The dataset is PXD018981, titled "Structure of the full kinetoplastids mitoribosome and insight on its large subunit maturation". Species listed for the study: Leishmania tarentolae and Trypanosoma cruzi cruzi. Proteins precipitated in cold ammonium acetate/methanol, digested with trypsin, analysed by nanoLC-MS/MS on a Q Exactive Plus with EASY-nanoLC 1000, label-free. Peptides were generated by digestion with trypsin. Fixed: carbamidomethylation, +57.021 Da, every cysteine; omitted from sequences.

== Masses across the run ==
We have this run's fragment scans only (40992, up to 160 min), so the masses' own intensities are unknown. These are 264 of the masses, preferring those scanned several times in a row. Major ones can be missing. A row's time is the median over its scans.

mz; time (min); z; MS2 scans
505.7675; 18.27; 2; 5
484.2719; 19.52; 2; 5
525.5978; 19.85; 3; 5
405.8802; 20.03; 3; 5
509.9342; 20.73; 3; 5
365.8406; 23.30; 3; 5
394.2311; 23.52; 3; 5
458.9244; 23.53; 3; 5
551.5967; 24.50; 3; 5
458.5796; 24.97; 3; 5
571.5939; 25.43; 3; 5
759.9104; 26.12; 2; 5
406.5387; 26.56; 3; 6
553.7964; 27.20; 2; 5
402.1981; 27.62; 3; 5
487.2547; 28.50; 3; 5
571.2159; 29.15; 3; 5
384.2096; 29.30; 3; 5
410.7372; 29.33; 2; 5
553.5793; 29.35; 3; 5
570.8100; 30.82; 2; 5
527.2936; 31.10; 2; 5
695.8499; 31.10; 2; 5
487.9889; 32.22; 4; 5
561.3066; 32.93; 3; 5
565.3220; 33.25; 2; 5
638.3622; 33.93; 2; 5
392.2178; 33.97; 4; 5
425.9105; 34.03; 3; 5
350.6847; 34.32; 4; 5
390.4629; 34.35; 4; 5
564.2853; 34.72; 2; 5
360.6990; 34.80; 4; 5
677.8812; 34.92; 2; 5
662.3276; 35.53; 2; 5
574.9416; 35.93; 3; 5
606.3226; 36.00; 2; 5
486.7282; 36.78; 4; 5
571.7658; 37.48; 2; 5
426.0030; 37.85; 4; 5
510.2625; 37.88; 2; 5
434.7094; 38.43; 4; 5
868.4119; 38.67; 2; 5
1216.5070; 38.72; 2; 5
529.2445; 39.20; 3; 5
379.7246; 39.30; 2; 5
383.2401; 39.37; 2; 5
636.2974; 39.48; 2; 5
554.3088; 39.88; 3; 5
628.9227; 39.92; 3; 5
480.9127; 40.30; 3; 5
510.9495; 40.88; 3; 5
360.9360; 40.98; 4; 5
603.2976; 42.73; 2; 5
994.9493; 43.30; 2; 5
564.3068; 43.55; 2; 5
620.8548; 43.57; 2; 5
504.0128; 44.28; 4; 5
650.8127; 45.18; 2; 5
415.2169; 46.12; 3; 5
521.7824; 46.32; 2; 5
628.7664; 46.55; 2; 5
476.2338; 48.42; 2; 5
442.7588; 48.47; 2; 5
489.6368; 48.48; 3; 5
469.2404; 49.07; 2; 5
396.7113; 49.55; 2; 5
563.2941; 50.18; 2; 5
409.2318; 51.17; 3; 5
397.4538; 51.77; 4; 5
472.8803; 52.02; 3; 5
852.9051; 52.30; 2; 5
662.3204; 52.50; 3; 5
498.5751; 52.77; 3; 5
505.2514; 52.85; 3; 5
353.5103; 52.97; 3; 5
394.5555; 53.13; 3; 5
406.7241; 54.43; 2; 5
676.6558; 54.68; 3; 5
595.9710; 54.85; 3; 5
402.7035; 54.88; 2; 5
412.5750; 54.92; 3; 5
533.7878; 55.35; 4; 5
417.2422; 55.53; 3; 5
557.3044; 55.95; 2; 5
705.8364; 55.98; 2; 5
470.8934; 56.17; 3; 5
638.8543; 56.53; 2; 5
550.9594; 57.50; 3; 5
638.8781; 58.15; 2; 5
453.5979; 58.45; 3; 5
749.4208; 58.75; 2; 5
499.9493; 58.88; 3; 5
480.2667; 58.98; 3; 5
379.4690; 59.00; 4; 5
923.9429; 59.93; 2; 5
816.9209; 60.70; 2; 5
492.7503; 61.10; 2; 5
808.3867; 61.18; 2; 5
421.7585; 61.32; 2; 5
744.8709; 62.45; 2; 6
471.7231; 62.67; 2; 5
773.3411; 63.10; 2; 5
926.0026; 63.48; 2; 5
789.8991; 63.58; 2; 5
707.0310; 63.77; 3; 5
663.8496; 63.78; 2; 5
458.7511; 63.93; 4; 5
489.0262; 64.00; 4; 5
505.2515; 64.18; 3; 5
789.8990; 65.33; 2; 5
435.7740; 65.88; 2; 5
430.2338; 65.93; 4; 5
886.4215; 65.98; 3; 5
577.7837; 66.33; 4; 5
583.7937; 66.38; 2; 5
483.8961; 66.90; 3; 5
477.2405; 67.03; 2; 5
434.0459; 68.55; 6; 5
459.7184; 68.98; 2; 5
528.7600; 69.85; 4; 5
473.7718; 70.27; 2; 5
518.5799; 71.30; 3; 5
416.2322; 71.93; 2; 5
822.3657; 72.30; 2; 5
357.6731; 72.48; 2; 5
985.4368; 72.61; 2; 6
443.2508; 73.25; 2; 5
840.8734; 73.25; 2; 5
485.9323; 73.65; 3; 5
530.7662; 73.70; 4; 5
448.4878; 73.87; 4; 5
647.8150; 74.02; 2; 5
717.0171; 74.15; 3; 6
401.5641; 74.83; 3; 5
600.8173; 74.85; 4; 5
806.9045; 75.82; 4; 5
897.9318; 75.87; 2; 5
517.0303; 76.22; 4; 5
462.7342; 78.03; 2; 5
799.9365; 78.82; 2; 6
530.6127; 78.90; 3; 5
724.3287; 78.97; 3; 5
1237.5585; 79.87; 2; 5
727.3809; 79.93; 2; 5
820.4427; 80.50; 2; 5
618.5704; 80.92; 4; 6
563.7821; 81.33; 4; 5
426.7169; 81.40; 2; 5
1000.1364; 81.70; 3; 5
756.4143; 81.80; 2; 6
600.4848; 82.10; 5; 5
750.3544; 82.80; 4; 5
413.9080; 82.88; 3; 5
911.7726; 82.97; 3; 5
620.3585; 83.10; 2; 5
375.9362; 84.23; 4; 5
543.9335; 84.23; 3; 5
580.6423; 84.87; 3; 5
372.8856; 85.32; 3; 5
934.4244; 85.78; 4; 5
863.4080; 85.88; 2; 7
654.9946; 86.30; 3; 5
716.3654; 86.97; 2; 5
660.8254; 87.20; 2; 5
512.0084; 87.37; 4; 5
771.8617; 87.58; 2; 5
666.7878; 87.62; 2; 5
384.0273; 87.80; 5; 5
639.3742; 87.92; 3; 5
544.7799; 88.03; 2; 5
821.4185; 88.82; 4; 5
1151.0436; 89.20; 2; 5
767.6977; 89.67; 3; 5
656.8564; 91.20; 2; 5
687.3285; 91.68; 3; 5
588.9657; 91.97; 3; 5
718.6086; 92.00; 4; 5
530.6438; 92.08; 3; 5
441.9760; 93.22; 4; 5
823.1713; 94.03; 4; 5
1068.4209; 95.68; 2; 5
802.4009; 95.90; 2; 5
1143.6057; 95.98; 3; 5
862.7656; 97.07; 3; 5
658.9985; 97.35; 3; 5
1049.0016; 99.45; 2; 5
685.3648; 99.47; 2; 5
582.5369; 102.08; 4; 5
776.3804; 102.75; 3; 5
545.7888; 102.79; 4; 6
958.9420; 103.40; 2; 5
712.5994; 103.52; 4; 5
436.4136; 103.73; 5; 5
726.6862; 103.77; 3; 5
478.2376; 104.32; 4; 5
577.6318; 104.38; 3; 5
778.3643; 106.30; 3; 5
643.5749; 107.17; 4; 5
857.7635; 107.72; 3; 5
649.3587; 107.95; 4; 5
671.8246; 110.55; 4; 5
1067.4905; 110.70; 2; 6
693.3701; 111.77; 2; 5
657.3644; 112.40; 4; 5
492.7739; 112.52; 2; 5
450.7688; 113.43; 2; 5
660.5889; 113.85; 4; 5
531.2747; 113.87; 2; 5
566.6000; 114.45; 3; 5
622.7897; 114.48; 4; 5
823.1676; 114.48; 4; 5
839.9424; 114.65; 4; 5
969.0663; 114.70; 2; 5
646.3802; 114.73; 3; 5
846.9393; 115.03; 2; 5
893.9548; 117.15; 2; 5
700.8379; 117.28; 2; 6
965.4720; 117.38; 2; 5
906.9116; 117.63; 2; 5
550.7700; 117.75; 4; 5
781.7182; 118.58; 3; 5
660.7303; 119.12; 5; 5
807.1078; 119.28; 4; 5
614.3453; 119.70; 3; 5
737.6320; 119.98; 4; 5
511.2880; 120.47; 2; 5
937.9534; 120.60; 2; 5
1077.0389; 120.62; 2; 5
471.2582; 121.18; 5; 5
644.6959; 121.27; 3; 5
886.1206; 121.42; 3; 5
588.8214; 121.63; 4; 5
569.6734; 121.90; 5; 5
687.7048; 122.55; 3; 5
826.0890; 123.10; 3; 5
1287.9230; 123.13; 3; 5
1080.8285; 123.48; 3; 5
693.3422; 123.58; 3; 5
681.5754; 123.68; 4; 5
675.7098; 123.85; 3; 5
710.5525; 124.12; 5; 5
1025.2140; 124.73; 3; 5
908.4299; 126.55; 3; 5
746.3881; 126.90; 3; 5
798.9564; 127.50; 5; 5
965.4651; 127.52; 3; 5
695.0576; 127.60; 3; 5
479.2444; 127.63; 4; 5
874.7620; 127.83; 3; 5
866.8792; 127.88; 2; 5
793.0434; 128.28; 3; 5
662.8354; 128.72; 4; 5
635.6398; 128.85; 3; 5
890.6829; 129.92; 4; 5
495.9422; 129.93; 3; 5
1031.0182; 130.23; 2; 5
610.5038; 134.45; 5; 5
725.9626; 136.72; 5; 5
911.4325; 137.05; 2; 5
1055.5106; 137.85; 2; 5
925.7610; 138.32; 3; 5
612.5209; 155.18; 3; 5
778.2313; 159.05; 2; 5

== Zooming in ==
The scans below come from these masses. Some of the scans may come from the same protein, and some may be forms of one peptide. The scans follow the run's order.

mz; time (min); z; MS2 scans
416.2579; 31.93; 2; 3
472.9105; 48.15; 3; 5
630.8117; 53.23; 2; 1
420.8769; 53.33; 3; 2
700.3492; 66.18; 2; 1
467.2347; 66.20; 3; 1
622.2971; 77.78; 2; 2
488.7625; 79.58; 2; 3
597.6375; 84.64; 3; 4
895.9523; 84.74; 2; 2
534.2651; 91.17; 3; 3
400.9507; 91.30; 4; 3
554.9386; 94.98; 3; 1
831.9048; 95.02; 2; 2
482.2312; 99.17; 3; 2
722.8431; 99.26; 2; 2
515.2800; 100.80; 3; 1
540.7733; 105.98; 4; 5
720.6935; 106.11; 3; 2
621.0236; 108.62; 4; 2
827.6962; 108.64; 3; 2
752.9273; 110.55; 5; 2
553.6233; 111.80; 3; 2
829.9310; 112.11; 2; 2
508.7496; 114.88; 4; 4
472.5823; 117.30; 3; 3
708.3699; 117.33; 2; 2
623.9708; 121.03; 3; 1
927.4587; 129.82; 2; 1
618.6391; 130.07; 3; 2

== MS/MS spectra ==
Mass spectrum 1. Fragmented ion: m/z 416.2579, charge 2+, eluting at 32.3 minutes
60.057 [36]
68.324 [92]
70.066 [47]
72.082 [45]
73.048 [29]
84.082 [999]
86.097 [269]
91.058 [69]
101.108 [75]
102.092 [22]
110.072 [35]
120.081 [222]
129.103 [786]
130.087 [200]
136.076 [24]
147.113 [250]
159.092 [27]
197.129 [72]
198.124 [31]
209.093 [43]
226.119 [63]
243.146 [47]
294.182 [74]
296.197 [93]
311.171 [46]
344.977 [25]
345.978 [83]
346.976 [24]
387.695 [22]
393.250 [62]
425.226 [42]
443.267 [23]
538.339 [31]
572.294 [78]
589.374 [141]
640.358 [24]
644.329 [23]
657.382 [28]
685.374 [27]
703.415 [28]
Peptide call: KNPVVFK
Reliability: 99%
Protein: Uncharacterized protein (LtaPh_3307201, A0A640KRR6)
Annotation:
m/z 70.07: imm(P)
m/z 72.08: imm(V)
m/z 84.08: imm(K-NH3)
m/z 101.11: a(1)
m/z 120.08: imm(F)
m/z 129.10: y(1)-H2O
m/z 130.09: y(1)-NH3
m/z 147.11: y(1)
m/z 226.12: b(2)-NH3
m/z 243.15: b(2)
m/z 294.18: y(2)
m/z 296.20: int(PVV)
m/z 311.17: int(NPV)
m/z 393.25: y(3)
m/z 443.27: int(PVVF)
m/z 538.34: b(5)
m/z 589.37: y(5)
m/z 703.42: y(6)

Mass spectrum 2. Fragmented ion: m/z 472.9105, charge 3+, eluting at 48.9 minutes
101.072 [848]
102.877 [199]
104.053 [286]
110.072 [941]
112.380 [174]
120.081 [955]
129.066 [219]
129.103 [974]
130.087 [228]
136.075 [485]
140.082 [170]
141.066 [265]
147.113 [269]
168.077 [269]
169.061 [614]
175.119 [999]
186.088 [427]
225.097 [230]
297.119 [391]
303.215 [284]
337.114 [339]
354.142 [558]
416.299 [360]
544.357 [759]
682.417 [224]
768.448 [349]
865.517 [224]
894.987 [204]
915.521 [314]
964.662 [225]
Peptide call: QGQGMFSHQLKR
Reliability: 99%
Protein: Uncharacterized protein (LtaPh_3307201, A0A640KRR6)
Annotation:
m/z 101.07: a(1)
m/z 104.05: imm(M)
m/z 110.07: imm(H)
m/z 120.08: imm(F)
m/z 168.08: b(2)-H2O
m/z 169.06: b(2)-NH3
m/z 175.12: y(1)
m/z 186.09: b(2)
m/z 225.10: int(SH)
m/z 297.12: b(3)-NH3
m/z 303.22: y(2)
m/z 354.14: b(4)-NH3
m/z 416.30: y(3)
m/z 544.36: y(4)
m/z 768.45: y(6)
m/z 915.52: y(7)

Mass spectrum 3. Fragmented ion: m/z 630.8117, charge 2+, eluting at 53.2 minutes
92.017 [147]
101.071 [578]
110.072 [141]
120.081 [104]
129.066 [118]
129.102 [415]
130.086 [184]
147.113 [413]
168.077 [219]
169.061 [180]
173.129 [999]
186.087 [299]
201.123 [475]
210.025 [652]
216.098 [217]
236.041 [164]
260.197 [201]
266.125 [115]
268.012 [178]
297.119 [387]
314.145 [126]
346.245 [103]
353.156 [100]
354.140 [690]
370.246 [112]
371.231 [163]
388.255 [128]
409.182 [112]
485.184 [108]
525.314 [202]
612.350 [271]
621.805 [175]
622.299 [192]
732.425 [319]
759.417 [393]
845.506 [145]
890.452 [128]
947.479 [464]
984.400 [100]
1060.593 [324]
Relative to scan 2, this peptide measures about 156.10 Da lighter. Shared peaks include that scan's b(2). Shifted by that mass: that scan's y(2) to 147.11 (y(1) here), y(3) to 260.20 (y(2) here), y(4) to 388.26 (y(3) here), y(6) to 612.35 (y(5) here), y(7) to 759.42 (y(6) here).
Peptide call: QGQGMFSHQLK
Reliability: 99%
Protein: Uncharacterized protein (LtaPh_3307201, A0A640KRR6)
Annotation:
m/z 101.07: a(1)
m/z 110.07: imm(H)
m/z 120.08: imm(F)
m/z 129.10: y(1)-H2O
m/z 130.09: y(1)-NH3
m/z 147.11: y(1)
m/z 168.08: b(2)-H2O
m/z 169.06: b(2)-NH3
m/z 186.09: b(2)
m/z 260.20: y(2)
m/z 266.13: int(HQ)
m/z 297.12: b(3)-NH3
m/z 314.15: b(3)
m/z 353.16: b(4)-H2O
m/z 354.14: b(4)-NH3
m/z 370.25: y(3)-H2O
m/z 371.23: y(3)-NH3
m/z 388.26: y(3)
m/z 485.18: b(5)-NH3
m/z 525.31: y(4)
m/z 612.35: y(5)
m/z 621.81: parent-H2O++
m/z 622.30: parent-NH3++
m/z 759.42: y(6)
m/z 890.45: y(7)
m/z 947.48: y(8)
m/z 984.40: b(9)-NH3
Looks chimeric with: TVTNLSIADAKK (2+, m/z 630.86): b(2) 201.12, y(3) 346.25, y(7) 732.43, y(8) 845.51, y(10) 1060.59

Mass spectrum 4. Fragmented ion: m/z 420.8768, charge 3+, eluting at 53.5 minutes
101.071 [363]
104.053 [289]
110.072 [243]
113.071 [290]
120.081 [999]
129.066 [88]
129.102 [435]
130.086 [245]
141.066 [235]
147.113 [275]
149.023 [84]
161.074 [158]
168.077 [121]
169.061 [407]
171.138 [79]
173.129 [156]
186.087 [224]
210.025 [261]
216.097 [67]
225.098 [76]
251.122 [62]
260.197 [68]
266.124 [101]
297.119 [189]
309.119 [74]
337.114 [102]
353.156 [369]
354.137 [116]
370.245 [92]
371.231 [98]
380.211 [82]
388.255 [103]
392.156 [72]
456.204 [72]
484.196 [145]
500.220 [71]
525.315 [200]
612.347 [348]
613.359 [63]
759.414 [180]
Same neutral mass as scan 3, in a different charge state and at about the same time. Shared peaks include that scan's b(2), y(1), y(2), y(3), y(4), y(5) and y(6).
Peptide call: QGQGMFSHQLK
Reliability: 99%
Protein: Uncharacterized protein (LtaPh_3307201, A0A640KRR6)
Annotation:
m/z 101.07: a(1)
m/z 104.05: imm(M)
m/z 110.07: imm(H)
m/z 120.08: imm(F)
m/z 129.10: y(1)-H2O
m/z 130.09: y(1)-NH3
m/z 147.11: y(1)
m/z 168.08: b(2)-H2O
m/z 169.06: b(2)-NH3
m/z 186.09: b(2)
m/z 225.10: int(SH)
m/z 260.20: y(2)
m/z 266.12: int(HQ)
m/z 297.12: b(3)-NH3
m/z 353.16: b(4)-H2O
m/z 354.14: b(4)-NH3
m/z 370.25: y(3)-H2O
m/z 371.23: y(3)-NH3
m/z 380.21: y(6)++
m/z 388.26: y(3)
m/z 484.20: b(5)-H2O
m/z 525.32: y(4)
m/z 612.35: y(5)
m/z 759.41: y(6)

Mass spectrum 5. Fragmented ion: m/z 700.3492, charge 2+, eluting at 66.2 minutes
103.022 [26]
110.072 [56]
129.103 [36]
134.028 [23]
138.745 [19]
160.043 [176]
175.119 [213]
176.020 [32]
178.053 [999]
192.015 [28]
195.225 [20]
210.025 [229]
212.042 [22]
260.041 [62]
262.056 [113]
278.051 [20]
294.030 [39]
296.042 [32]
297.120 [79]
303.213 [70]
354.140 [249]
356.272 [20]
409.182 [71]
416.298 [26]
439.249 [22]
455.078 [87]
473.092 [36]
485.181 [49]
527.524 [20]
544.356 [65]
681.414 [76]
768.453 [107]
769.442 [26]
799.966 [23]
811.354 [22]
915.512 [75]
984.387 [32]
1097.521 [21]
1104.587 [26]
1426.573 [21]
Relative to scan 2, the neutral mass is about 17.03 Da lighter. The peaks in common include scan 2's y(1), y(2), y(3), y(4), y(6) and y(7).
Peptide call: (-17.03)-QGQGMFSHQLKR
Reliability: 99%
Protein: Uncharacterized protein (LtaPh_3307201, A0A640KRR6)
Annotation:
m/z 110.07: imm(H)
m/z 175.12: y(1)
m/z 297.12: b(3)
m/z 303.21: y(2)
m/z 354.14: b(4)
m/z 416.30: y(3)
m/z 485.18: b(5)
m/z 544.36: y(4)
m/z 681.41: y(5)
m/z 768.45: y(6)
m/z 915.51: y(7)

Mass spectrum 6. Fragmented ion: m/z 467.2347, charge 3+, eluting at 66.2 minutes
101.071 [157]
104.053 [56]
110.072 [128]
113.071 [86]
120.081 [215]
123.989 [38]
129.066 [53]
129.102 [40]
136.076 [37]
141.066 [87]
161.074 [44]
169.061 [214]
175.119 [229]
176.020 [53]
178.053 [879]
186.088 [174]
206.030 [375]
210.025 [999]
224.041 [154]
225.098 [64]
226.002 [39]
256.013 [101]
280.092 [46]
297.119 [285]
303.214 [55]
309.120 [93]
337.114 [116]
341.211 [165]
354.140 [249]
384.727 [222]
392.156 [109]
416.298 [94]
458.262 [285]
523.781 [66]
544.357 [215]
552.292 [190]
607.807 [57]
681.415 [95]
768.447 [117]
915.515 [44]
Same neutral mass as scan 5, in a different charge state and at about the same time. The peaks in common include scan 5's b(4), y(1), y(2), y(3), y(4), y(5), y(6) and y(7).
Peptide call: (-17.03)-QGQGMFSHQLKR
Reliability: 99%
Protein: Uncharacterized protein (LtaPh_3307201, A0A640KRR6)
Annotation:
m/z 101.07: imm(Q)
m/z 104.05: imm(M)
m/z 110.07: imm(H)
m/z 120.08: imm(F)
m/z 141.07: a(2)
m/z 169.06: b(2)
m/z 175.12: y(1)
m/z 186.09: int(GQ)
m/z 225.10: int(SH)
m/z 280.09: b(3)-NH3
m/z 297.12: b(3)
m/z 303.21: y(2)
m/z 337.11: b(4)-NH3
m/z 341.21: y(5)++
m/z 354.14: b(4)
m/z 384.73: y(6)++
m/z 416.30: y(3)
m/z 458.26: y(7)++
m/z 523.78: y(8)++
m/z 544.36: y(4)
m/z 552.29: y(9)++
m/z 607.81: y(10)-NH3++
m/z 681.42: y(5)
m/z 768.45: y(6)
m/z 915.52: y(7)

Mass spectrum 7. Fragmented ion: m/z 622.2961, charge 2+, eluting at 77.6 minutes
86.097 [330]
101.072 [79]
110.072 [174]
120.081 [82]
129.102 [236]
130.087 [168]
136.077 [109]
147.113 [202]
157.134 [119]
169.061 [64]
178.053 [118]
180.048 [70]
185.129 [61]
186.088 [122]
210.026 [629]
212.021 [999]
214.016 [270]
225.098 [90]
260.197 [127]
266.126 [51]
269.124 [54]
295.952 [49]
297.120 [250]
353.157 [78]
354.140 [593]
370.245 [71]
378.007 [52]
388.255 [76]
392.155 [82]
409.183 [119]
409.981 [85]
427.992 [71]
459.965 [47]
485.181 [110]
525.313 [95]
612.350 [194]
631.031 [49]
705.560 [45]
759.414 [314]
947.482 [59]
Compared with scan 4, this peptide measures about 17.03 Da lighter. The peaks in common include scan 4's y(1), y(2), y(3), y(4), y(5) and y(6). Moved by the same mass: that scan's b(2) to 169.06.
Peptide call: (-17.03)-QGQGMFSHQLK
Reliability: 99%
Protein: Uncharacterized protein (LtaPh_3307201, A0A640KRR6)
Annotation:
m/z 86.10: imm(L/I)
m/z 101.07: imm(Q)
m/z 110.07: imm(H)
m/z 120.08: imm(F)
m/z 129.10: y(1)-H2O
m/z 130.09: y(1)-NH3
m/z 147.11: y(1)
m/z 169.06: b(2)
m/z 186.09: int(GQ)
m/z 225.10: int(SH)
m/z 260.20: y(2)
m/z 266.13: int(HQ)
m/z 269.12: a(3)
m/z 297.12: b(3)
m/z 353.16: int(SHQ)
m/z 354.14: b(4)
m/z 370.25: y(3)-H2O
m/z 388.26: y(3)
m/z 485.18: b(5)
m/z 525.31: y(4)
m/z 612.35: y(5)
m/z 759.41: y(6)
m/z 947.48: y(8)

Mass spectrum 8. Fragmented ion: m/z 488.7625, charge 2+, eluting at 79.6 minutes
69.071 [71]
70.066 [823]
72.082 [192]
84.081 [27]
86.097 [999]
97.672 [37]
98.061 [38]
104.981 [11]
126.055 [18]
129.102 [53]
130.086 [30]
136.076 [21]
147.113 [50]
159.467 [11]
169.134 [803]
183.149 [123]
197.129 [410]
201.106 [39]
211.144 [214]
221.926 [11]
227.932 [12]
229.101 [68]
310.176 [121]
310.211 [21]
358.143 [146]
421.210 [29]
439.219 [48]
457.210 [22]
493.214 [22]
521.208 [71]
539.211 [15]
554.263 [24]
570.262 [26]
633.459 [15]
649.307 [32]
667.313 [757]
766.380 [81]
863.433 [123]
Peptide call: IPVPMEYK
Reliability: 99%
Protein: Uncharacterized protein (LtaPh_3307201, A0A640KRR6)
Annotation:
m/z 70.07: imm(P)
m/z 72.08: imm(V)
m/z 84.08: imm(K-NH3)
m/z 86.10: imm(L/I)
m/z 129.10: y(1)-H2O
m/z 130.09: y(1)-NH3
m/z 136.08: imm(Y)
m/z 147.11: y(1)
m/z 169.13: int(PV-CO)
m/z 183.15: a(2)
m/z 197.13: int(PV)
m/z 201.11: int(PM-CO)
m/z 211.14: b(2)
m/z 229.10: int(PM)
m/z 310.18: y(2)
m/z 310.21: b(3)
m/z 358.14: int(PME)
m/z 421.21: y(3)-H2O
m/z 439.22: y(3)
m/z 457.21: int(VPME)
m/z 521.21: int(PMEY)
m/z 554.26: int(PVPME)
m/z 570.26: y(4)
m/z 649.31: y(5)-H2O
m/z 667.31: y(5)
m/z 766.38: y(6)
m/z 863.43: y(7)

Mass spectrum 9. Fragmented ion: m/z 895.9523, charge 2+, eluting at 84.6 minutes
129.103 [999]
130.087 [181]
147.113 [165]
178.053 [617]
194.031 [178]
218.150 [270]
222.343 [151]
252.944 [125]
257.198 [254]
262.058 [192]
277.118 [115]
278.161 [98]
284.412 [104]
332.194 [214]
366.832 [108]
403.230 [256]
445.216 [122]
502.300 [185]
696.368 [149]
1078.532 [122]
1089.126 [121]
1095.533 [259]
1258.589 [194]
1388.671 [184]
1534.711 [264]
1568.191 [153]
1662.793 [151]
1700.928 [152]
Peptide call: KKFEYSYEDVVANAK
Reliability: 99%
Protein: Uncharacterized protein (LtaPh_3307201, A0A640KRR6)
Annotation:
m/z 129.10: y(1)-H2O
m/z 130.09: y(1)-NH3
m/z 147.11: y(1)
m/z 218.15: y(2)
m/z 257.20: b(2)
m/z 277.12: int(FE)
m/z 332.19: y(3)
m/z 403.23: y(4)
m/z 502.30: y(5)
m/z 696.37: b(5)
m/z 1095.53: y(10)
m/z 1258.59: y(11)
m/z 1388.67: b(11)
m/z 1534.71: y(13)
m/z 1662.79: y(14)

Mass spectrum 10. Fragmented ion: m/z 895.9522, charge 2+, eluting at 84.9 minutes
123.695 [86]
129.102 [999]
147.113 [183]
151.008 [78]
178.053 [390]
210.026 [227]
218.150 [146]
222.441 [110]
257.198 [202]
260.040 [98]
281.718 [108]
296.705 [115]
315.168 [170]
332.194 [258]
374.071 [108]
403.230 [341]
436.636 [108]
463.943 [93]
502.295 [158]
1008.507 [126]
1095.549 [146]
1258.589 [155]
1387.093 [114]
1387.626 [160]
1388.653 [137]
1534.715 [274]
The same precursor as scan 9 and at about the same time. Recurring here: scan 9's y(1), y(2), y(3), y(4), y(5), y(10), y(11) and y(13).
Peptide call: KKFEYSYEDVVANAK
Reliability: 99%
Protein: Uncharacterized protein (LtaPh_3307201, A0A640KRR6)
Annotation:
m/z 129.10: y(1)-H2O
m/z 147.11: y(1)
m/z 218.15: y(2)
m/z 257.20: b(2)
m/z 315.17: y(3)-NH3
m/z 332.19: y(3)
m/z 403.23: y(4)
m/z 502.30: y(5)
m/z 1008.51: y(9)
m/z 1095.55: y(10)
m/z 1258.59: y(11)
m/z 1387.63: y(12)
m/z 1388.65: b(11)
m/z 1534.72: y(13)

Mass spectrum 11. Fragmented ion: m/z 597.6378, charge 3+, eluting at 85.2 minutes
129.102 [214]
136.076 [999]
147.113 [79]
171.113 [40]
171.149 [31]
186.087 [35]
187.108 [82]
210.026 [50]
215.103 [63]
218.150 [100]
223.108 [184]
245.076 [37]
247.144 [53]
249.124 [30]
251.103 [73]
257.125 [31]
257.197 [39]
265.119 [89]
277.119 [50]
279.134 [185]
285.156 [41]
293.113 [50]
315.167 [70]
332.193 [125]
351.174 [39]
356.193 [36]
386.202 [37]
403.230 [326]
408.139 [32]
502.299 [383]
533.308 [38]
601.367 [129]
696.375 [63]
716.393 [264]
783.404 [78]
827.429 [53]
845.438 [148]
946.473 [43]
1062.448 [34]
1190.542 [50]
The same neutral mass as scan 9, at another charge. Shared peaks include that scan's b(2), b(5), y(1), y(2), y(3), y(4) and y(5).
Peptide call: KKFEYSYEDVVANAK
Reliability: 99%
Protein: Uncharacterized protein (LtaPh_3307201, A0A640KRR6)
Annotation:
m/z 129.10: b(2)++
m/z 136.08: imm(Y)
m/z 147.11: y(1)
m/z 171.11: int(VA)
m/z 186.09: int(AN)
m/z 187.11: int(DV-CO)
m/z 215.10: int(DV)
m/z 218.15: y(2)
m/z 223.11: int(YS-CO)
m/z 245.08: int(ED)
m/z 249.12: int(FE-CO)
m/z 251.10: int(YS)
m/z 257.13: int(ANA)
m/z 257.20: b(2)
m/z 265.12: int(EY-CO)
m/z 277.12: int(FE)
m/z 285.16: int(VAN)
m/z 293.11: int(EY)
m/z 315.17: y(3)-NH3
m/z 332.19: y(3)
m/z 356.19: int(VANA)
m/z 386.20: y(4)-NH3
m/z 403.23: y(4)
m/z 408.14: int(YED)
m/z 502.30: y(5)
m/z 533.31: b(4)
m/z 601.37: y(6)
m/z 696.38: b(5)
m/z 716.39: y(7)
m/z 783.40: b(6)
m/z 827.43: y(8)-H2O
m/z 845.44: y(8)
m/z 946.47: b(7)
m/z 1190.54: b(9)

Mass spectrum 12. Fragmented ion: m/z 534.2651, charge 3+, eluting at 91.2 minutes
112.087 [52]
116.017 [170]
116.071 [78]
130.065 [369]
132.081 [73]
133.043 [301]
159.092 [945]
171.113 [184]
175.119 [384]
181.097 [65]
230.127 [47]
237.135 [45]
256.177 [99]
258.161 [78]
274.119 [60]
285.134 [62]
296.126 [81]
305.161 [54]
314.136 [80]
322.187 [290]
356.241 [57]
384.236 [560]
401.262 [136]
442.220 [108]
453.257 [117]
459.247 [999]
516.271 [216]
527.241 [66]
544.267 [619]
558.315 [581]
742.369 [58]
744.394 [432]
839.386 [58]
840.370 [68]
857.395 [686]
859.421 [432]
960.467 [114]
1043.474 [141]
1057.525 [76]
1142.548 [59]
Peptide call: RVQCPTDWVHFR
Reliability: 99%
Protein: Uncharacterized protein (LtaPh_3307201, A0A640KRR6)
Annotation:
m/z 112.09: imm(R-NH3)
m/z 133.04: imm(C(cam))
m/z 159.09: imm(W)
m/z 175.12: y(1)
m/z 230.13: y(3)++
m/z 237.14: int(VH)
m/z 256.18: b(2)
m/z 285.13: int(HF)
m/z 296.13: int(PTD-H2O)
m/z 305.16: y(2)-NH3
m/z 314.14: int(PTD)
m/z 322.19: y(2)
m/z 356.24: a(3)
m/z 384.24: b(3)
m/z 442.22: y(3)-NH3
m/z 459.25: y(3)
m/z 516.27: a(4)
m/z 527.24: b(4)-NH3
m/z 544.27: b(4)
m/z 558.32: y(4)
m/z 742.37: b(6)
m/z 744.39: y(5)
m/z 839.39: b(7)-H2O
m/z 840.37: b(7)-NH3
m/z 857.40: b(7)
m/z 859.42: y(6)
m/z 960.47: y(7)
m/z 1043.47: b(8)
m/z 1057.53: y(8)
m/z 1142.55: b(9)

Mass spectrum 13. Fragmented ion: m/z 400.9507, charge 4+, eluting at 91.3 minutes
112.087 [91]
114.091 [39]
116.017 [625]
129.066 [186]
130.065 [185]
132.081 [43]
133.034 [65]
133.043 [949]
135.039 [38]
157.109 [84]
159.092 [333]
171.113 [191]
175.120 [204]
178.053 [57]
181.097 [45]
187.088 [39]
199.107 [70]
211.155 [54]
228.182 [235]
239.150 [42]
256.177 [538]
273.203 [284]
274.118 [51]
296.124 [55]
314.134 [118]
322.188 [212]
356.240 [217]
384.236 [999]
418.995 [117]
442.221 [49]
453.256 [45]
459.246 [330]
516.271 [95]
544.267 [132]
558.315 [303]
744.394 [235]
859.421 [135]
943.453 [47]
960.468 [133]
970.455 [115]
The same neutral mass as scan 12, at another charge and at about the same time. Shared peaks include scan 12's b(4), y(1), y(2), y(3), y(4), y(5), y(6) and y(7).
Peptide call: RVQCPTDWVHFR
Reliability: 99%
Protein: Uncharacterized protein (LtaPh_3307201, A0A640KRR6)
Annotation:
m/z 112.09: imm(R-NH3)
m/z 133.04: imm(C(cam))
m/z 157.11: y(1)-H2O
m/z 159.09: imm(W)
m/z 171.11: int(PT-CO)
m/z 175.12: y(1)
m/z 181.10: int(PT-H2O)
m/z 199.11: int(PT)
m/z 228.18: a(2)
m/z 239.15: b(2)-NH3
m/z 256.18: b(2)
m/z 296.12: int(PTD-H2O)
m/z 314.13: int(PTD)
m/z 322.19: y(2)
m/z 356.24: a(3)
m/z 384.24: b(3)
m/z 442.22: y(3)-NH3
m/z 459.25: y(3)
m/z 516.27: a(4)
m/z 544.27: b(4)
m/z 558.32: y(4)
m/z 744.39: y(5)
m/z 859.42: y(6)
m/z 960.47: y(7)

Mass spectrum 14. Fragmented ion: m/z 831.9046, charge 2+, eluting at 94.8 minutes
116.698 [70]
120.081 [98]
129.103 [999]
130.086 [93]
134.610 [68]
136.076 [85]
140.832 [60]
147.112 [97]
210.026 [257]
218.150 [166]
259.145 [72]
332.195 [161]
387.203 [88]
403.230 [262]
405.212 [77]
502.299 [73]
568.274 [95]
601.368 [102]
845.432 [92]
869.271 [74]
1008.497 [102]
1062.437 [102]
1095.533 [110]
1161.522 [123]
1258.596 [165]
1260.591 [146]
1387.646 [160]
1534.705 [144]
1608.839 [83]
Compared with scan 10, this peptide measures about 128.10 Da lighter. Recurring here: scan 10's y(3), y(4), y(5), y(9), y(10), y(11), y(12) and y(13).
Peptide call: KFEYSYEDVVANAK
Reliability: 99%
Protein: Uncharacterized protein (LtaPh_3307201, A0A640KRR6)
Annotation:
m/z 120.08: imm(F)
m/z 129.10: y(1)-H2O
m/z 130.09: y(1)-NH3
m/z 136.08: imm(Y)
m/z 147.11: y(1)
m/z 218.15: y(2)
m/z 259.15: b(2)-NH3
m/z 332.20: y(3)
m/z 387.20: b(3)-H2O
m/z 403.23: y(4)
m/z 405.21: b(3)
m/z 502.30: y(5)
m/z 568.27: b(4)
m/z 601.37: y(6)
m/z 845.43: y(8)
m/z 1008.50: y(9)
m/z 1062.44: b(8)
m/z 1095.53: y(10)
m/z 1161.52: b(9)
m/z 1258.60: y(11)
m/z 1260.59: b(10)
m/z 1387.65: y(12)
m/z 1534.71: y(13)

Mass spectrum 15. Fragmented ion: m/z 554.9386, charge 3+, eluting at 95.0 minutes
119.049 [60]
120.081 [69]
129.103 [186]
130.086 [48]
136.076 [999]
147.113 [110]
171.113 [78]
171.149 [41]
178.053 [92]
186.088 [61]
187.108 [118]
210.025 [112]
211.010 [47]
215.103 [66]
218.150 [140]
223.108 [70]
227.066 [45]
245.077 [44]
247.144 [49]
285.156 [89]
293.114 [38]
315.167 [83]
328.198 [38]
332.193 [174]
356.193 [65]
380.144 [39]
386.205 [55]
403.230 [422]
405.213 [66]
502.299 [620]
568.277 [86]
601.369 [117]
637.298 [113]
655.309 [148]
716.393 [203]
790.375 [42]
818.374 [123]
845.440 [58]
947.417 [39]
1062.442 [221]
The same neutral mass as scan 14, in a different charge state and at about the same time. Recurring here: scan 14's b(8), y(1), y(2), y(3), y(4), y(5), y(6) and y(8).
Peptide call: KFEYSYEDVVANAK
Reliability: 99%
Protein: Uncharacterized protein (LtaPh_3307201, A0A640KRR6)
Annotation:
m/z 120.08: imm(F)
m/z 129.10: y(1)-H2O
m/z 130.09: y(1)-NH3
m/z 136.08: imm(Y)
m/z 147.11: y(1)
m/z 171.11: int(VA)
m/z 186.09: int(AN)
m/z 187.11: int(DV-CO)
m/z 215.10: int(DV)
m/z 218.15: y(2)
m/z 227.07: int(ED-H2O)
m/z 245.08: int(ED)
m/z 285.16: int(VAN)
m/z 293.11: int(EY)
m/z 315.17: y(3)-NH3
m/z 332.19: y(3)
m/z 356.19: int(VANA)
m/z 380.14: int(EYS)
m/z 386.21: y(4)-NH3
m/z 403.23: y(4)
m/z 405.21: b(3)
m/z 502.30: y(5)
m/z 568.28: b(4)
m/z 601.37: y(6)
m/z 637.30: b(5)-H2O
m/z 655.31: b(5)
m/z 716.39: y(7)
m/z 790.38: a(6)
m/z 818.37: b(6)
m/z 845.44: y(8)
m/z 947.42: b(7)
m/z 1062.44: b(8)

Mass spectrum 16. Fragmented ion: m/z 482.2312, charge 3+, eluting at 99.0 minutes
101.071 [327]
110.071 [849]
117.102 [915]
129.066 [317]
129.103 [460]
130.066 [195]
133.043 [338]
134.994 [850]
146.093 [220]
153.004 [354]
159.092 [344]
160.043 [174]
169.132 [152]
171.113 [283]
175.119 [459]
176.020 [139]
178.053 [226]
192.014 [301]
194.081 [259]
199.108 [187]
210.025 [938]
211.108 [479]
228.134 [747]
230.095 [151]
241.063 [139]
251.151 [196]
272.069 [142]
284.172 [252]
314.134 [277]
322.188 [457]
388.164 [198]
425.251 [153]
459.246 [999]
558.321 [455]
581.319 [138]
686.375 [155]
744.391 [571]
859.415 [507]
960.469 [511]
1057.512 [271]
Against scan 12, the neutral mass is about 156.10 Da lighter. Recurring here: that scan's y(1), y(2), y(3), y(4), y(5), y(6), y(7) and y(8). Moved by the same mass: that scan's b(3) to 228.13 (b(2) here), b(4) to 388.16 (b(3) here).
Peptide call: VQCPTDWVHFR
Reliability: 99%
Protein: Uncharacterized protein (LtaPh_3307201, A0A640KRR6)
Annotation:
m/z 101.07: imm(Q)
m/z 110.07: imm(H)
m/z 133.04: imm(C(cam))
m/z 159.09: imm(W)
m/z 171.11: int(PT-CO)
m/z 175.12: y(1)
m/z 199.11: int(PT)
m/z 211.11: b(2)-NH3
m/z 228.13: b(2)
m/z 314.13: int(PTD)
m/z 322.19: y(2)
m/z 388.16: b(3)
m/z 459.25: y(3)
m/z 558.32: y(4)
m/z 744.39: y(5)
m/z 859.42: y(6)
m/z 960.47: y(7)
m/z 1057.51: y(8)

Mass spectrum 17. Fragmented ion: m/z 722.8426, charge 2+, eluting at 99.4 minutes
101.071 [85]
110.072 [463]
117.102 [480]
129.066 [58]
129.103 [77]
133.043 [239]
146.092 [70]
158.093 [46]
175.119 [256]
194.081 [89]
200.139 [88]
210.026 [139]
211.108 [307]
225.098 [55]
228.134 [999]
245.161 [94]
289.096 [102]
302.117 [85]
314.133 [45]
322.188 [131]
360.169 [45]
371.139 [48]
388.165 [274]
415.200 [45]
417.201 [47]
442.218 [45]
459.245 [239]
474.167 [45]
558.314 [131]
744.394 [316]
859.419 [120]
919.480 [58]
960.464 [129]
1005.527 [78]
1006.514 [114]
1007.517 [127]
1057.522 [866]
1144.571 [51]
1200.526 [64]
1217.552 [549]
Same neutral mass as scan 16, in a different charge state and at about the same time. The peaks in common include that scan's y(1), y(2), y(3), y(4), y(5), y(6), y(7) and y(8).
Peptide call: VQCPTDWVHFR
Reliability: 99%
Protein: Uncharacterized protein (LtaPh_3307201, A0A640KRR6)
Annotation:
m/z 101.07: imm(Q)
m/z 110.07: imm(H)
m/z 133.04: imm(C(cam))
m/z 158.09: y(1)-NH3
m/z 175.12: y(1)
m/z 200.14: a(2)
m/z 211.11: b(2)-NH3
m/z 228.13: b(2)
m/z 289.10: int(QC)
m/z 314.13: int(PTD)
m/z 322.19: y(2)
m/z 360.17: a(3)
m/z 371.14: b(3)-NH3
m/z 388.17: b(3)
m/z 442.22: y(3)-NH3
m/z 459.25: y(3)
m/z 474.17: int(CPTD)
m/z 558.31: y(4)
m/z 744.39: y(5)
m/z 859.42: y(6)
m/z 960.46: y(7)
m/z 1057.52: y(8)
m/z 1200.53: y(9)-NH3
m/z 1217.55: y(9)

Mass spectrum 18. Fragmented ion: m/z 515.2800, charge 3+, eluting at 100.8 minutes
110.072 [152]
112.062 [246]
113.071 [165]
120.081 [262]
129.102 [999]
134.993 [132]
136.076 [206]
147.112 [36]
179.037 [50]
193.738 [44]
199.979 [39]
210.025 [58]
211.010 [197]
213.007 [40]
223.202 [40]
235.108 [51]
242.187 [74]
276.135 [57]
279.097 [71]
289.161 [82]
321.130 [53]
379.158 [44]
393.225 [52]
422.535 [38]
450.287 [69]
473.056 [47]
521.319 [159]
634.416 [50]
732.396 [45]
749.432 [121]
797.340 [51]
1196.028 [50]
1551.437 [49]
Peptide call: LKYDFQDLAFRK
Reliability: 99%
Protein: Uncharacterized protein (LtaPh_3307201, A0A640KRR6)
Annotation:
m/z 120.08: imm(F)
m/z 129.10: y(1)-H2O
m/z 136.08: imm(Y)
m/z 147.11: y(1)
m/z 242.19: b(2)
m/z 450.29: y(3)
m/z 521.32: y(4)
m/z 634.42: y(5)
m/z 732.40: y(6)-NH3
m/z 749.43: y(6)

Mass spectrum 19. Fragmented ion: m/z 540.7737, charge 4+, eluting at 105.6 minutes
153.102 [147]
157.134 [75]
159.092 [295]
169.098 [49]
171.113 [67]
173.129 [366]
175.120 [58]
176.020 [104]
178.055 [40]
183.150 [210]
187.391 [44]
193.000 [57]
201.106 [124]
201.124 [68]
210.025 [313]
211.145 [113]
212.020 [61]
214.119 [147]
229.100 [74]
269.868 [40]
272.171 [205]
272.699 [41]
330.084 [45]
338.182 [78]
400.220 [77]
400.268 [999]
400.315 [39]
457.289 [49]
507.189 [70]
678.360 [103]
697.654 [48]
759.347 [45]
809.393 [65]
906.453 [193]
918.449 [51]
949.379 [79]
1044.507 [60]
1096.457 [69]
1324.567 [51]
Peptide call: SLHKYNWDPLPMYDPRK
Reliability: 90%
Protein: Uncharacterized protein (LtaPh_3307201, A0A640KRR6)
Annotation:
m/z 159.09: imm(W)
m/z 173.13: a(2)
m/z 183.15: int(PL-CO)
m/z 201.11: int(PM-CO)
m/z 201.12: b(2)
m/z 211.15: int(PL)
m/z 229.10: int(PM)
m/z 338.18: b(3)
m/z 400.27: y(3)
m/z 507.19: int(PMYD)
m/z 678.36: y(5)
m/z 809.39: y(6)
m/z 906.45: y(7)

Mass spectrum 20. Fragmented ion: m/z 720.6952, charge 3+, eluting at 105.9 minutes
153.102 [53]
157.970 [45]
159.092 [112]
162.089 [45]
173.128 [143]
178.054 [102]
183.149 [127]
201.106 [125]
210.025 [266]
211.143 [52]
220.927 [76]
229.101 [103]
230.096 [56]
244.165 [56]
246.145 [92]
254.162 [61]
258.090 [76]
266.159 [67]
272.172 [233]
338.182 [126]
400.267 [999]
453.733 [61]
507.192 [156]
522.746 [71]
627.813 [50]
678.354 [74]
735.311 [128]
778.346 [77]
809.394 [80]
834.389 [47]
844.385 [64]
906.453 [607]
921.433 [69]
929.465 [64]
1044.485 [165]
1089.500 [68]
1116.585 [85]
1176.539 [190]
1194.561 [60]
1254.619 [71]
Same neutral mass as scan 19, at another charge and at about the same time. The peaks in common include that scan's b(3), y(3), y(5), y(6) and y(7).
Peptide call: SLHKYNWDPLPMYDPRK
Reliability: 90%
Protein: Uncharacterized protein (LtaPh_3307201, A0A640KRR6)
Annotation:
m/z 159.09: imm(W)
m/z 173.13: a(2)
m/z 183.15: int(PL-CO)
m/z 201.11: int(PM-CO)
m/z 211.14: int(PL)
m/z 229.10: int(PM)
m/z 254.16: int(PR)
m/z 266.16: int(HK)
m/z 338.18: b(3)
m/z 400.27: y(3)
m/z 453.73: y(7)++
m/z 507.19: int(PMYD)
m/z 522.75: b(8)++
m/z 627.81: b(10)++
m/z 678.35: y(5)
m/z 809.39: y(6)
m/z 906.45: y(7)
m/z 929.47: b(7)
m/z 1044.49: b(8)
m/z 1116.59: y(9)
m/z 1254.62: b(10)

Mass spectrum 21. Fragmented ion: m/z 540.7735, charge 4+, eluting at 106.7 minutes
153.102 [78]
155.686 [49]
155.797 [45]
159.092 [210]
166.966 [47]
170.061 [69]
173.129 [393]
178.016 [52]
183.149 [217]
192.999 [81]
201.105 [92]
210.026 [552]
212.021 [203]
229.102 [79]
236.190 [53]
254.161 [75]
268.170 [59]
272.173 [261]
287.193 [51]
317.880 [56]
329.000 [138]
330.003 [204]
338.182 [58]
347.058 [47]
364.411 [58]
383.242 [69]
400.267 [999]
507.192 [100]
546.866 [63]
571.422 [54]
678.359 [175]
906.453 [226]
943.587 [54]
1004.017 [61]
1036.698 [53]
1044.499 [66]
The same precursor as scan 19. The peaks in common include scan 19's b(3), y(3), y(5) and y(7).
Peptide call: SLHKYNWDPLPMYDPRK
Reliability: 90%
Protein: Uncharacterized protein (LtaPh_3307201, A0A640KRR6)
Annotation:
m/z 159.09: imm(W)
m/z 173.13: a(2)
m/z 201.11: int(PM-CO)
m/z 229.10: int(PM)
m/z 254.16: int(PR)
m/z 338.18: b(3)
m/z 383.24: y(3)-NH3
m/z 400.27: y(3)
m/z 507.19: int(PMYD)
m/z 678.36: y(5)
m/z 906.45: y(7)
m/z 1044.50: b(8)

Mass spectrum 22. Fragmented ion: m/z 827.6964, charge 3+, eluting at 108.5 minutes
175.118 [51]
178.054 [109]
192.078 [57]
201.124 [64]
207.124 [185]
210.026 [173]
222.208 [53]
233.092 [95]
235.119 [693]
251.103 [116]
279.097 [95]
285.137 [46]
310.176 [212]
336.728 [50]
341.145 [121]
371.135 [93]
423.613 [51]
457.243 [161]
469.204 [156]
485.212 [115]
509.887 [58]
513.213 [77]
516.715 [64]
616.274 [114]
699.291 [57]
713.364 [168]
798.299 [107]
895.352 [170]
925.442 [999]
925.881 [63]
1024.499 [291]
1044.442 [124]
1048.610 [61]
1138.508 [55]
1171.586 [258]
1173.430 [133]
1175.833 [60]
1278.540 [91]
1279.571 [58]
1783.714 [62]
Peptide call: YDPHWECNAHFVPDQQFYK
Reliability: 99%
Protein: Uncharacterized protein (LtaPh_3307201, A0A640KRR6)
Annotation:
m/z 207.12: int(PH-CO)
m/z 235.12: int(PH)
m/z 251.10: a(2)
m/z 279.10: b(2)
m/z 285.14: int(HF)
m/z 310.18: y(2)
m/z 341.15: b(5)-H2O++
m/z 457.24: y(3)
m/z 469.20: int(PDQQ)
m/z 485.21: a(4)
m/z 513.21: b(4)
m/z 616.27: int(PDQQF)
m/z 699.29: b(5)
m/z 713.36: y(5)
m/z 925.44: y(7)
m/z 1024.50: y(8)
m/z 1044.44: y(16)-H2O++
m/z 1171.59: y(9)
m/z 1173.43: b(9)

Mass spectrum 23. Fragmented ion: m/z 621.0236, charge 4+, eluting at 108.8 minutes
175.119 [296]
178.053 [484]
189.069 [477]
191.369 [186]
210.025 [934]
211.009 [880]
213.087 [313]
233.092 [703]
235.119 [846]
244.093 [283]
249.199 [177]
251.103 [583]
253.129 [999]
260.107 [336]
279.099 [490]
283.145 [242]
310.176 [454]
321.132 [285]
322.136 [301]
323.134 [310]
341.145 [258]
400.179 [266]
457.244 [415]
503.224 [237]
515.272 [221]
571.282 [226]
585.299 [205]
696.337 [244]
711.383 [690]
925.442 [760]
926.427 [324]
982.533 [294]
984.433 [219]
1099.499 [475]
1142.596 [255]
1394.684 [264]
Same neutral mass as scan 22, in a different charge state and at about the same time. The peaks in common include that scan's b(2), y(2), y(3) and y(7).
Peptide call: YDPHWECNAHFVPDQQFYK
Reliability: 90%
Protein: Uncharacterized protein (LtaPh_3307201, A0A640KRR6)
Annotation:
m/z 251.10: a(2)
m/z 279.10: b(2)
m/z 310.18: y(2)
m/z 341.15: b(5)-H2O++
m/z 457.24: y(3)
m/z 585.30: y(4)
m/z 696.34: y(5)-NH3
m/z 925.44: y(7)

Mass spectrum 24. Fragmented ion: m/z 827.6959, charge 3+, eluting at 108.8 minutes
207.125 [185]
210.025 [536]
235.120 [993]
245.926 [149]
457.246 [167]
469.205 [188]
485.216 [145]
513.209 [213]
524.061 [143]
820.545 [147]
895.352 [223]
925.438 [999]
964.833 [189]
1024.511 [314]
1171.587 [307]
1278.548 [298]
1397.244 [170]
Same precursor as scan 22 and at about the same time. Recurring here: scan 22's b(4), y(3), y(7), y(8) and y(9).
Peptide call: YDPHWECNAHFVPDQQFYK
Reliability: 90%
Protein: Uncharacterized protein (LtaPh_3307201, A0A640KRR6)
Annotation:
m/z 457.25: y(3)
m/z 469.21: int(PDQQ)
m/z 485.22: a(4)
m/z 513.21: b(4)
m/z 925.44: y(7)
m/z 1024.51: y(8)
m/z 1171.59: y(9)

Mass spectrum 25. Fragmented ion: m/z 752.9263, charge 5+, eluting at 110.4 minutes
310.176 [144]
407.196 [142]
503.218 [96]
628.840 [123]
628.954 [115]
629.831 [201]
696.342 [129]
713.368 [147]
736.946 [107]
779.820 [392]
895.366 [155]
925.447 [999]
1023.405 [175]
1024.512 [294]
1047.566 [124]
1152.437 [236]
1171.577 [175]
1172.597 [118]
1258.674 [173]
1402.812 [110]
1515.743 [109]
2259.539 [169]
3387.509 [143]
Against scan 22, the neutral mass is about 1279.53 Da heavier. Recurring here: scan 22's y(2), y(5), y(7), y(8) and y(9).
Peptide call: YVDHDTYEEKYDPHWECNAHFVPDQQFYK
Reliability: 90%
Protein: Uncharacterized protein (LtaPh_3307201, A0A640KRR6)
Annotation:
m/z 310.18: y(2)
m/z 407.20: int(KYD)
m/z 696.34: y(5)-NH3
m/z 713.37: y(5)
m/z 779.82: b(12)++
m/z 925.45: y(7)
m/z 1023.41: b(8)
m/z 1024.51: y(8)
m/z 1152.44: b(9)
m/z 1171.58: y(9)

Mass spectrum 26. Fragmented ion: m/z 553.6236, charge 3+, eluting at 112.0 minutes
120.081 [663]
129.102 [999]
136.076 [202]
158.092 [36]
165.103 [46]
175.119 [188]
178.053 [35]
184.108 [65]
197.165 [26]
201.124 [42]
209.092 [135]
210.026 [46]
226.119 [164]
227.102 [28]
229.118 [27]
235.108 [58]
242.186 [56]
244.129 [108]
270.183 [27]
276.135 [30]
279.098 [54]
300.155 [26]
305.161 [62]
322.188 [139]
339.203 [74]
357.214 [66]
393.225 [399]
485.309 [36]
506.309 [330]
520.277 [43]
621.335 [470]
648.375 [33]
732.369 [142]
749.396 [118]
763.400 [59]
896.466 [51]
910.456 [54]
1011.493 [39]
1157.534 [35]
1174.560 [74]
Peptide call: DKLKYDFQDLAFR
Reliability: 98%
Protein: Uncharacterized protein (LtaPh_3307201, A0A640KRR6)
Annotation:
m/z 120.08: imm(F)
m/z 136.08: imm(Y)
m/z 158.09: y(1)-NH3
m/z 175.12: y(1)
m/z 201.12: int(DL-CO)
m/z 226.12: b(2)-H2O
m/z 227.10: b(2)-NH3
m/z 229.12: int(DL)
m/z 242.19: int(KL)
m/z 244.13: b(2)
m/z 276.14: int(FQ)
m/z 279.10: int(YD)
m/z 300.16: int(DLA)
m/z 305.16: y(2)-NH3
m/z 322.19: y(2)
m/z 339.20: b(3)-H2O
m/z 357.21: b(3)
m/z 393.23: y(3)
m/z 485.31: b(4)
m/z 506.31: y(4)
m/z 520.28: int(LKYD)
m/z 621.34: y(5)
m/z 648.38: b(5)
m/z 732.37: y(6)-NH3
m/z 749.40: y(6)
m/z 763.40: b(6)
m/z 896.47: y(7)
m/z 1011.49: y(8)
m/z 1157.53: y(9)-NH3
m/z 1174.56: y(9)

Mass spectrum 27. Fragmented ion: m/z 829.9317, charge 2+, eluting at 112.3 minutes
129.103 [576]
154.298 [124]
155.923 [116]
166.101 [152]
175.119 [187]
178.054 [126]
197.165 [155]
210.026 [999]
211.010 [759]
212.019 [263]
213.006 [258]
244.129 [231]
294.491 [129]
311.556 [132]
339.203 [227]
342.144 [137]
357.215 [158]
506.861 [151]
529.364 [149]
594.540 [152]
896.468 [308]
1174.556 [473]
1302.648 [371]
Same neutral mass as scan 26, at another charge and at about the same time. The peaks in common include that scan's b(2), b(3), y(1), y(7) and y(9).
Peptide call: DKLKYDFQDLAFR
Reliability: 90%
Protein: Uncharacterized protein (LtaPh_3307201, A0A640KRR6)
Annotation:
m/z 175.12: y(1)
m/z 244.13: b(2)
m/z 339.20: b(3)-H2O
m/z 357.22: b(3)
m/z 896.47: y(7)
m/z 1174.56: y(9)
m/z 1302.65: y(10)

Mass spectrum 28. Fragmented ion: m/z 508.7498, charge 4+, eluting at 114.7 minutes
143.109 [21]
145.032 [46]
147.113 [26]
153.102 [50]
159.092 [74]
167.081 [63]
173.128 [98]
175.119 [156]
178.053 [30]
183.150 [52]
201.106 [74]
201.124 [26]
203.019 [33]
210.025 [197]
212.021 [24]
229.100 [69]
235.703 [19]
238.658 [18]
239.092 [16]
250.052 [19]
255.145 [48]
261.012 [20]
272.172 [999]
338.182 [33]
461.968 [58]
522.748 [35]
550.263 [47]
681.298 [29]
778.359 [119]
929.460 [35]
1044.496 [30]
Compared with scan 20, this peptide measures about 128.09 Da lighter. Recurring here: scan 20's b(3), b(7), b(8) and b(8)++. Shifted by that mass: scan 20's y(3) to 272.17 (y(2) here), y(5) to 550.26 (y(4) here), y(6) to 681.30 (y(5) here), y(7) to 778.36 (y(6) here).
Peptide call: SLHKYNWDPLPMYDPR
Reliability: 99%
Protein: Uncharacterized protein (LtaPh_3307201, A0A640KRR6)
Annotation:
m/z 159.09: imm(W)
m/z 173.13: a(2)
m/z 175.12: y(1)
m/z 201.11: int(PM-CO)
m/z 201.12: b(2)
m/z 229.10: int(PM)
m/z 255.15: y(2)-NH3
m/z 272.17: y(2)
m/z 338.18: b(3)
m/z 522.75: b(8)++
m/z 550.26: y(4)
m/z 681.30: y(5)
m/z 778.36: y(6)
m/z 929.46: b(7)
m/z 1044.50: b(8)

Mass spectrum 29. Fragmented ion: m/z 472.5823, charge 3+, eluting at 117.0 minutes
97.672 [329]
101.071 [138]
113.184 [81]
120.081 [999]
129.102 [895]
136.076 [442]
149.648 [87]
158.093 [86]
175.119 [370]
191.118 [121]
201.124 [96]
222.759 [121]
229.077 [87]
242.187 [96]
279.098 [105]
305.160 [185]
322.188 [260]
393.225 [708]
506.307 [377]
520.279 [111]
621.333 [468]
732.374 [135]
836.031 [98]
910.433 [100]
Compared with scan 18, the neutral mass is about 128.09 Da lighter. Recurring here: scan 18's b(2). Moved by the same mass: that scan's y(3) to 322.19 (y(2) here), y(4) to 393.23 (y(3) here), y(6) to 621.33 (y(5) here).
Peptide call: LKYDFQDLAFR
Reliability: 98%
Protein: Uncharacterized protein (LtaPh_3307201, A0A640KRR6)
Annotation:
m/z 101.07: imm(Q)
m/z 120.08: imm(F)
m/z 136.08: imm(Y)
m/z 158.09: y(1)-NH3
m/z 175.12: y(1)
m/z 242.19: b(2)
m/z 279.10: int(YD)
m/z 305.16: y(2)-NH3
m/z 322.19: y(2)
m/z 393.23: y(3)
m/z 506.31: y(4)
m/z 520.28: b(4)
m/z 621.33: y(5)
m/z 732.37: y(6)-NH3
m/z 910.43: b(7)

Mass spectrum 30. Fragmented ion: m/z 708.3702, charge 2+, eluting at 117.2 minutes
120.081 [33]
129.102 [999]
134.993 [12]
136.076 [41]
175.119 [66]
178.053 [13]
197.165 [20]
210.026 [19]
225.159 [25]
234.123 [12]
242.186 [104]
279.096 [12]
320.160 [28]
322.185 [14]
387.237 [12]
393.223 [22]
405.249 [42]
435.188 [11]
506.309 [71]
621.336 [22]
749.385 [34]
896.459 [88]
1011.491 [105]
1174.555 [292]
Same neutral mass as scan 29, in a different charge state and at about the same time. Shared peaks include scan 29's b(2), y(1), y(2), y(3), y(4) and y(5).
Peptide call: LKYDFQDLAFR
Reliability: 99%
Protein: Uncharacterized protein (LtaPh_3307201, A0A640KRR6)
Annotation:
m/z 120.08: imm(F)
m/z 136.08: imm(Y)
m/z 175.12: y(1)
m/z 225.16: b(2)-NH3
m/z 242.19: b(2)
m/z 279.10: int(YD)
m/z 322.19: y(2)
m/z 387.24: b(3)-H2O
m/z 393.22: y(3)
m/z 405.25: b(3)
m/z 506.31: y(4)
m/z 621.34: y(5)
m/z 749.39: y(6)
m/z 896.46: y(7)
m/z 1011.49: y(8)
m/z 1174.56: y(9)

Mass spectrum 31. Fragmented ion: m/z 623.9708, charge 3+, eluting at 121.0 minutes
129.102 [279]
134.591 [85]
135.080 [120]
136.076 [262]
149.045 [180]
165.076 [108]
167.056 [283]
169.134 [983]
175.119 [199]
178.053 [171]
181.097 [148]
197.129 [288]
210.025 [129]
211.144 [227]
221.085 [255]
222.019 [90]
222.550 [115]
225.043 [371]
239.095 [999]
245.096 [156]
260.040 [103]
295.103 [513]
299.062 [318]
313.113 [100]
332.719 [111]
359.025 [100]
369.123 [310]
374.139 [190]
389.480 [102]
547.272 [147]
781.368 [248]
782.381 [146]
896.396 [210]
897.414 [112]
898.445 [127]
Peptide call: IPVPM(+15.99)EYKDAYWWR
Reliability: 90%
Protein: Uncharacterized protein (LtaPh_3307201, A0A640KRR6)
Annotation:
m/z 136.08: imm(Y)
m/z 175.12: y(1)
m/z 211.14: b(2)
m/z 547.27: y(3)
m/z 781.37: y(5)
m/z 896.40: y(6)

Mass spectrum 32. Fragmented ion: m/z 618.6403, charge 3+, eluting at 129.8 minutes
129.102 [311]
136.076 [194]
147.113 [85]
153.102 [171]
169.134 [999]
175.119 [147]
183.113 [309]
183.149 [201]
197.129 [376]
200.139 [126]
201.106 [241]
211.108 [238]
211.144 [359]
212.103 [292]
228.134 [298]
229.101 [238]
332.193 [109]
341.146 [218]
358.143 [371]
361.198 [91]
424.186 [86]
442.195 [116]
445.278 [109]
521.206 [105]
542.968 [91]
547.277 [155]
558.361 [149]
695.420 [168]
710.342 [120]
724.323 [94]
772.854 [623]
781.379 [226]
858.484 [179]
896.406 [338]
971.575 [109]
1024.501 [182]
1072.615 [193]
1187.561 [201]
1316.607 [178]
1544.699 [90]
Against scan 31, this peptide measures about 15.99 Da lighter. Shared peaks include scan 31's b(2), y(1), y(3), y(5) and y(6).
Peptide call: IPVPMEYKDAYWWR
Reliability: 99%
Protein: Uncharacterized protein (LtaPh_3307201, A0A640KRR6)
Annotation:
m/z 136.08: imm(Y)
m/z 175.12: y(1)
m/z 183.15: a(2)
m/z 211.14: b(2)
m/z 358.14: int(PME)
m/z 361.20: y(2)
m/z 521.21: int(PMEY)
m/z 547.28: y(3)
m/z 710.34: y(4)
m/z 724.32: y(10)++
m/z 772.85: y(11)++
m/z 781.38: y(5)
m/z 896.41: y(6)
m/z 1024.50: y(7)
m/z 1187.56: y(8)
m/z 1316.61: y(9)
m/z 1544.70: y(11)
Looks chimeric with: LNPNETITLYHLLNAK (3+, m/z 618.68): y(1) 147.11, b(2) 228.13, y(3) 332.19, y(4) 445.28, y(5) 558.36, y(6) 695.42, y(7) 858.48, y(8) 971.58, y(9) 1072.62

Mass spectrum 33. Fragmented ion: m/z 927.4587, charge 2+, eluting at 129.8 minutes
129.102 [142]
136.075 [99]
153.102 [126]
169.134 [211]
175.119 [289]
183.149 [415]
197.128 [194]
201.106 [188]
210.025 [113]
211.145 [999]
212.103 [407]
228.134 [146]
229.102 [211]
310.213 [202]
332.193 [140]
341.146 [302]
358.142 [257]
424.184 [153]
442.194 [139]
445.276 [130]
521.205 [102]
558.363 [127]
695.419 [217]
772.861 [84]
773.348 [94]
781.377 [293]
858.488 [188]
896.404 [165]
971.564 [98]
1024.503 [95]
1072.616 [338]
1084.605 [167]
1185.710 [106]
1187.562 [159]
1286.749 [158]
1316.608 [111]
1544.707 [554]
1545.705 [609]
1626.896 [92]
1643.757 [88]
The same neutral mass as scan 32, at another charge and at about the same time. The peaks in common include that scan's y(1), y(5), y(6), y(7), y(8), y(9), y(11) and y(11)++.
Peptide call: IPVPMEYKDAYWWR
Reliability: 99%
Protein: Uncharacterized protein (LtaPh_3307201, A0A640KRR6)
Annotation:
m/z 136.08: imm(Y)
m/z 169.13: int(PV-CO)
m/z 175.12: y(1)
m/z 183.15: a(2)
m/z 197.13: int(PV)
m/z 201.11: int(PM-CO)
m/z 211.15: b(2)
m/z 229.10: int(PM)
m/z 310.21: b(3)
m/z 358.14: int(PME)
m/z 521.21: int(PMEY)
m/z 772.86: y(11)++
m/z 781.38: y(5)
m/z 896.40: y(6)
m/z 1024.50: y(7)
m/z 1187.56: y(8)
m/z 1316.61: y(9)
m/z 1544.71: y(11)
m/z 1545.71: y(11) 13C
m/z 1643.76: y(12)

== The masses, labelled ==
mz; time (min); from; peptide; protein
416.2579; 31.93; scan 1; KNPVVFK; Uncharacterized protein (A0A640KRR6)
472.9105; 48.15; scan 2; QGQGMFSHQLKR; Uncharacterized protein (A0A640KRR6)
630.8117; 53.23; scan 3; QGQGMFSHQLK; Uncharacterized protein (A0A640KRR6)
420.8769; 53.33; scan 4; QGQGMFSHQLK; Uncharacterized protein (A0A640KRR6)
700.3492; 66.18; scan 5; (-17.03)-QGQGMFSHQLKR; Uncharacterized protein (A0A640KRR6)
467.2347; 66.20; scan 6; (-17.03)-QGQGMFSHQLKR; Uncharacterized protein (A0A640KRR6)
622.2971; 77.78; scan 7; (-17.03)-QGQGMFSHQLK; Uncharacterized protein (A0A640KRR6)
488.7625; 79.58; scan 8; IPVPMEYK; Uncharacterized protein (A0A640KRR6)
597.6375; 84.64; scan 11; KKFEYSYEDVVANAK; Uncharacterized protein (A0A640KRR6)
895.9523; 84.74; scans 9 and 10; KKFEYSYEDVVANAK; Uncharacterized protein (A0A640KRR6)
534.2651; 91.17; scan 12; RVQCPTDWVHFR; Uncharacterized protein (A0A640KRR6)
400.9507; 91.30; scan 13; RVQCPTDWVHFR; Uncharacterized protein (A0A640KRR6)
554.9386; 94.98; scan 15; KFEYSYEDVVANAK; Uncharacterized protein (A0A640KRR6)
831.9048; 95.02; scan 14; KFEYSYEDVVANAK; Uncharacterized protein (A0A640KRR6)
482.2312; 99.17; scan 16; VQCPTDWVHFR; Uncharacterized protein (A0A640KRR6)
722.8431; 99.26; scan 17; VQCPTDWVHFR; Uncharacterized protein (A0A640KRR6)
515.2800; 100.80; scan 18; LKYDFQDLAFRK; Uncharacterized protein (A0A640KRR6)
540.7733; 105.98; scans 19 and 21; SLHKYNWDPLPMYDPRK; Uncharacterized protein (A0A640KRR6)
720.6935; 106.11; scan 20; SLHKYNWDPLPMYDPRK; Uncharacterized protein (A0A640KRR6)
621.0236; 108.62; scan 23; YDPHWECNAHFVPDQQFYK; Uncharacterized protein (A0A640KRR6)
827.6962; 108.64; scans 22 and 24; YDPHWECNAHFVPDQQFYK; Uncharacterized protein (A0A640KRR6)
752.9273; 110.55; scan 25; YVDHDTYEEKYDPHWECNAHFVPDQQFYK; Uncharacterized protein (A0A640KRR6)
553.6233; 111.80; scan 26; DKLKYDFQDLAFR; Uncharacterized protein (A0A640KRR6)
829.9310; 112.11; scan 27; DKLKYDFQDLAFR; Uncharacterized protein (A0A640KRR6)
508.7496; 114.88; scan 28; SLHKYNWDPLPMYDPR; Uncharacterized protein (A0A640KRR6)
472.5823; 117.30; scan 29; LKYDFQDLAFR; Uncharacterized protein (A0A640KRR6)
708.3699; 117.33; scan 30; LKYDFQDLAFR; Uncharacterized protein (A0A640KRR6)
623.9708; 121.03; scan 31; IPVPM(+15.99)EYKDAYWWR; Uncharacterized protein (A0A640KRR6)
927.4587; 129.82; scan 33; IPVPMEYKDAYWWR; Uncharacterized protein (A0A640KRR6)
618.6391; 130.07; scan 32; IPVPMEYKDAYWWR; Uncharacterized protein (A0A640KRR6)

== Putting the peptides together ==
- Scans 1, 2, 3, 4, 5, 6, 7, 8, 9, 10, 11, 12, 13, 14, 15, 16, 17, 18, 19, 20, 21, 22, 23, 24, 25, 26, 27, 28, 29, 30, 31, 32 and 33: 16 peptides of Uncharacterized protein (LtaPh_3307201, A0A640KRR6). These scans cover residues 10-28, 34-50, 57-99, 105-116 and 121-148 of its 152 residues.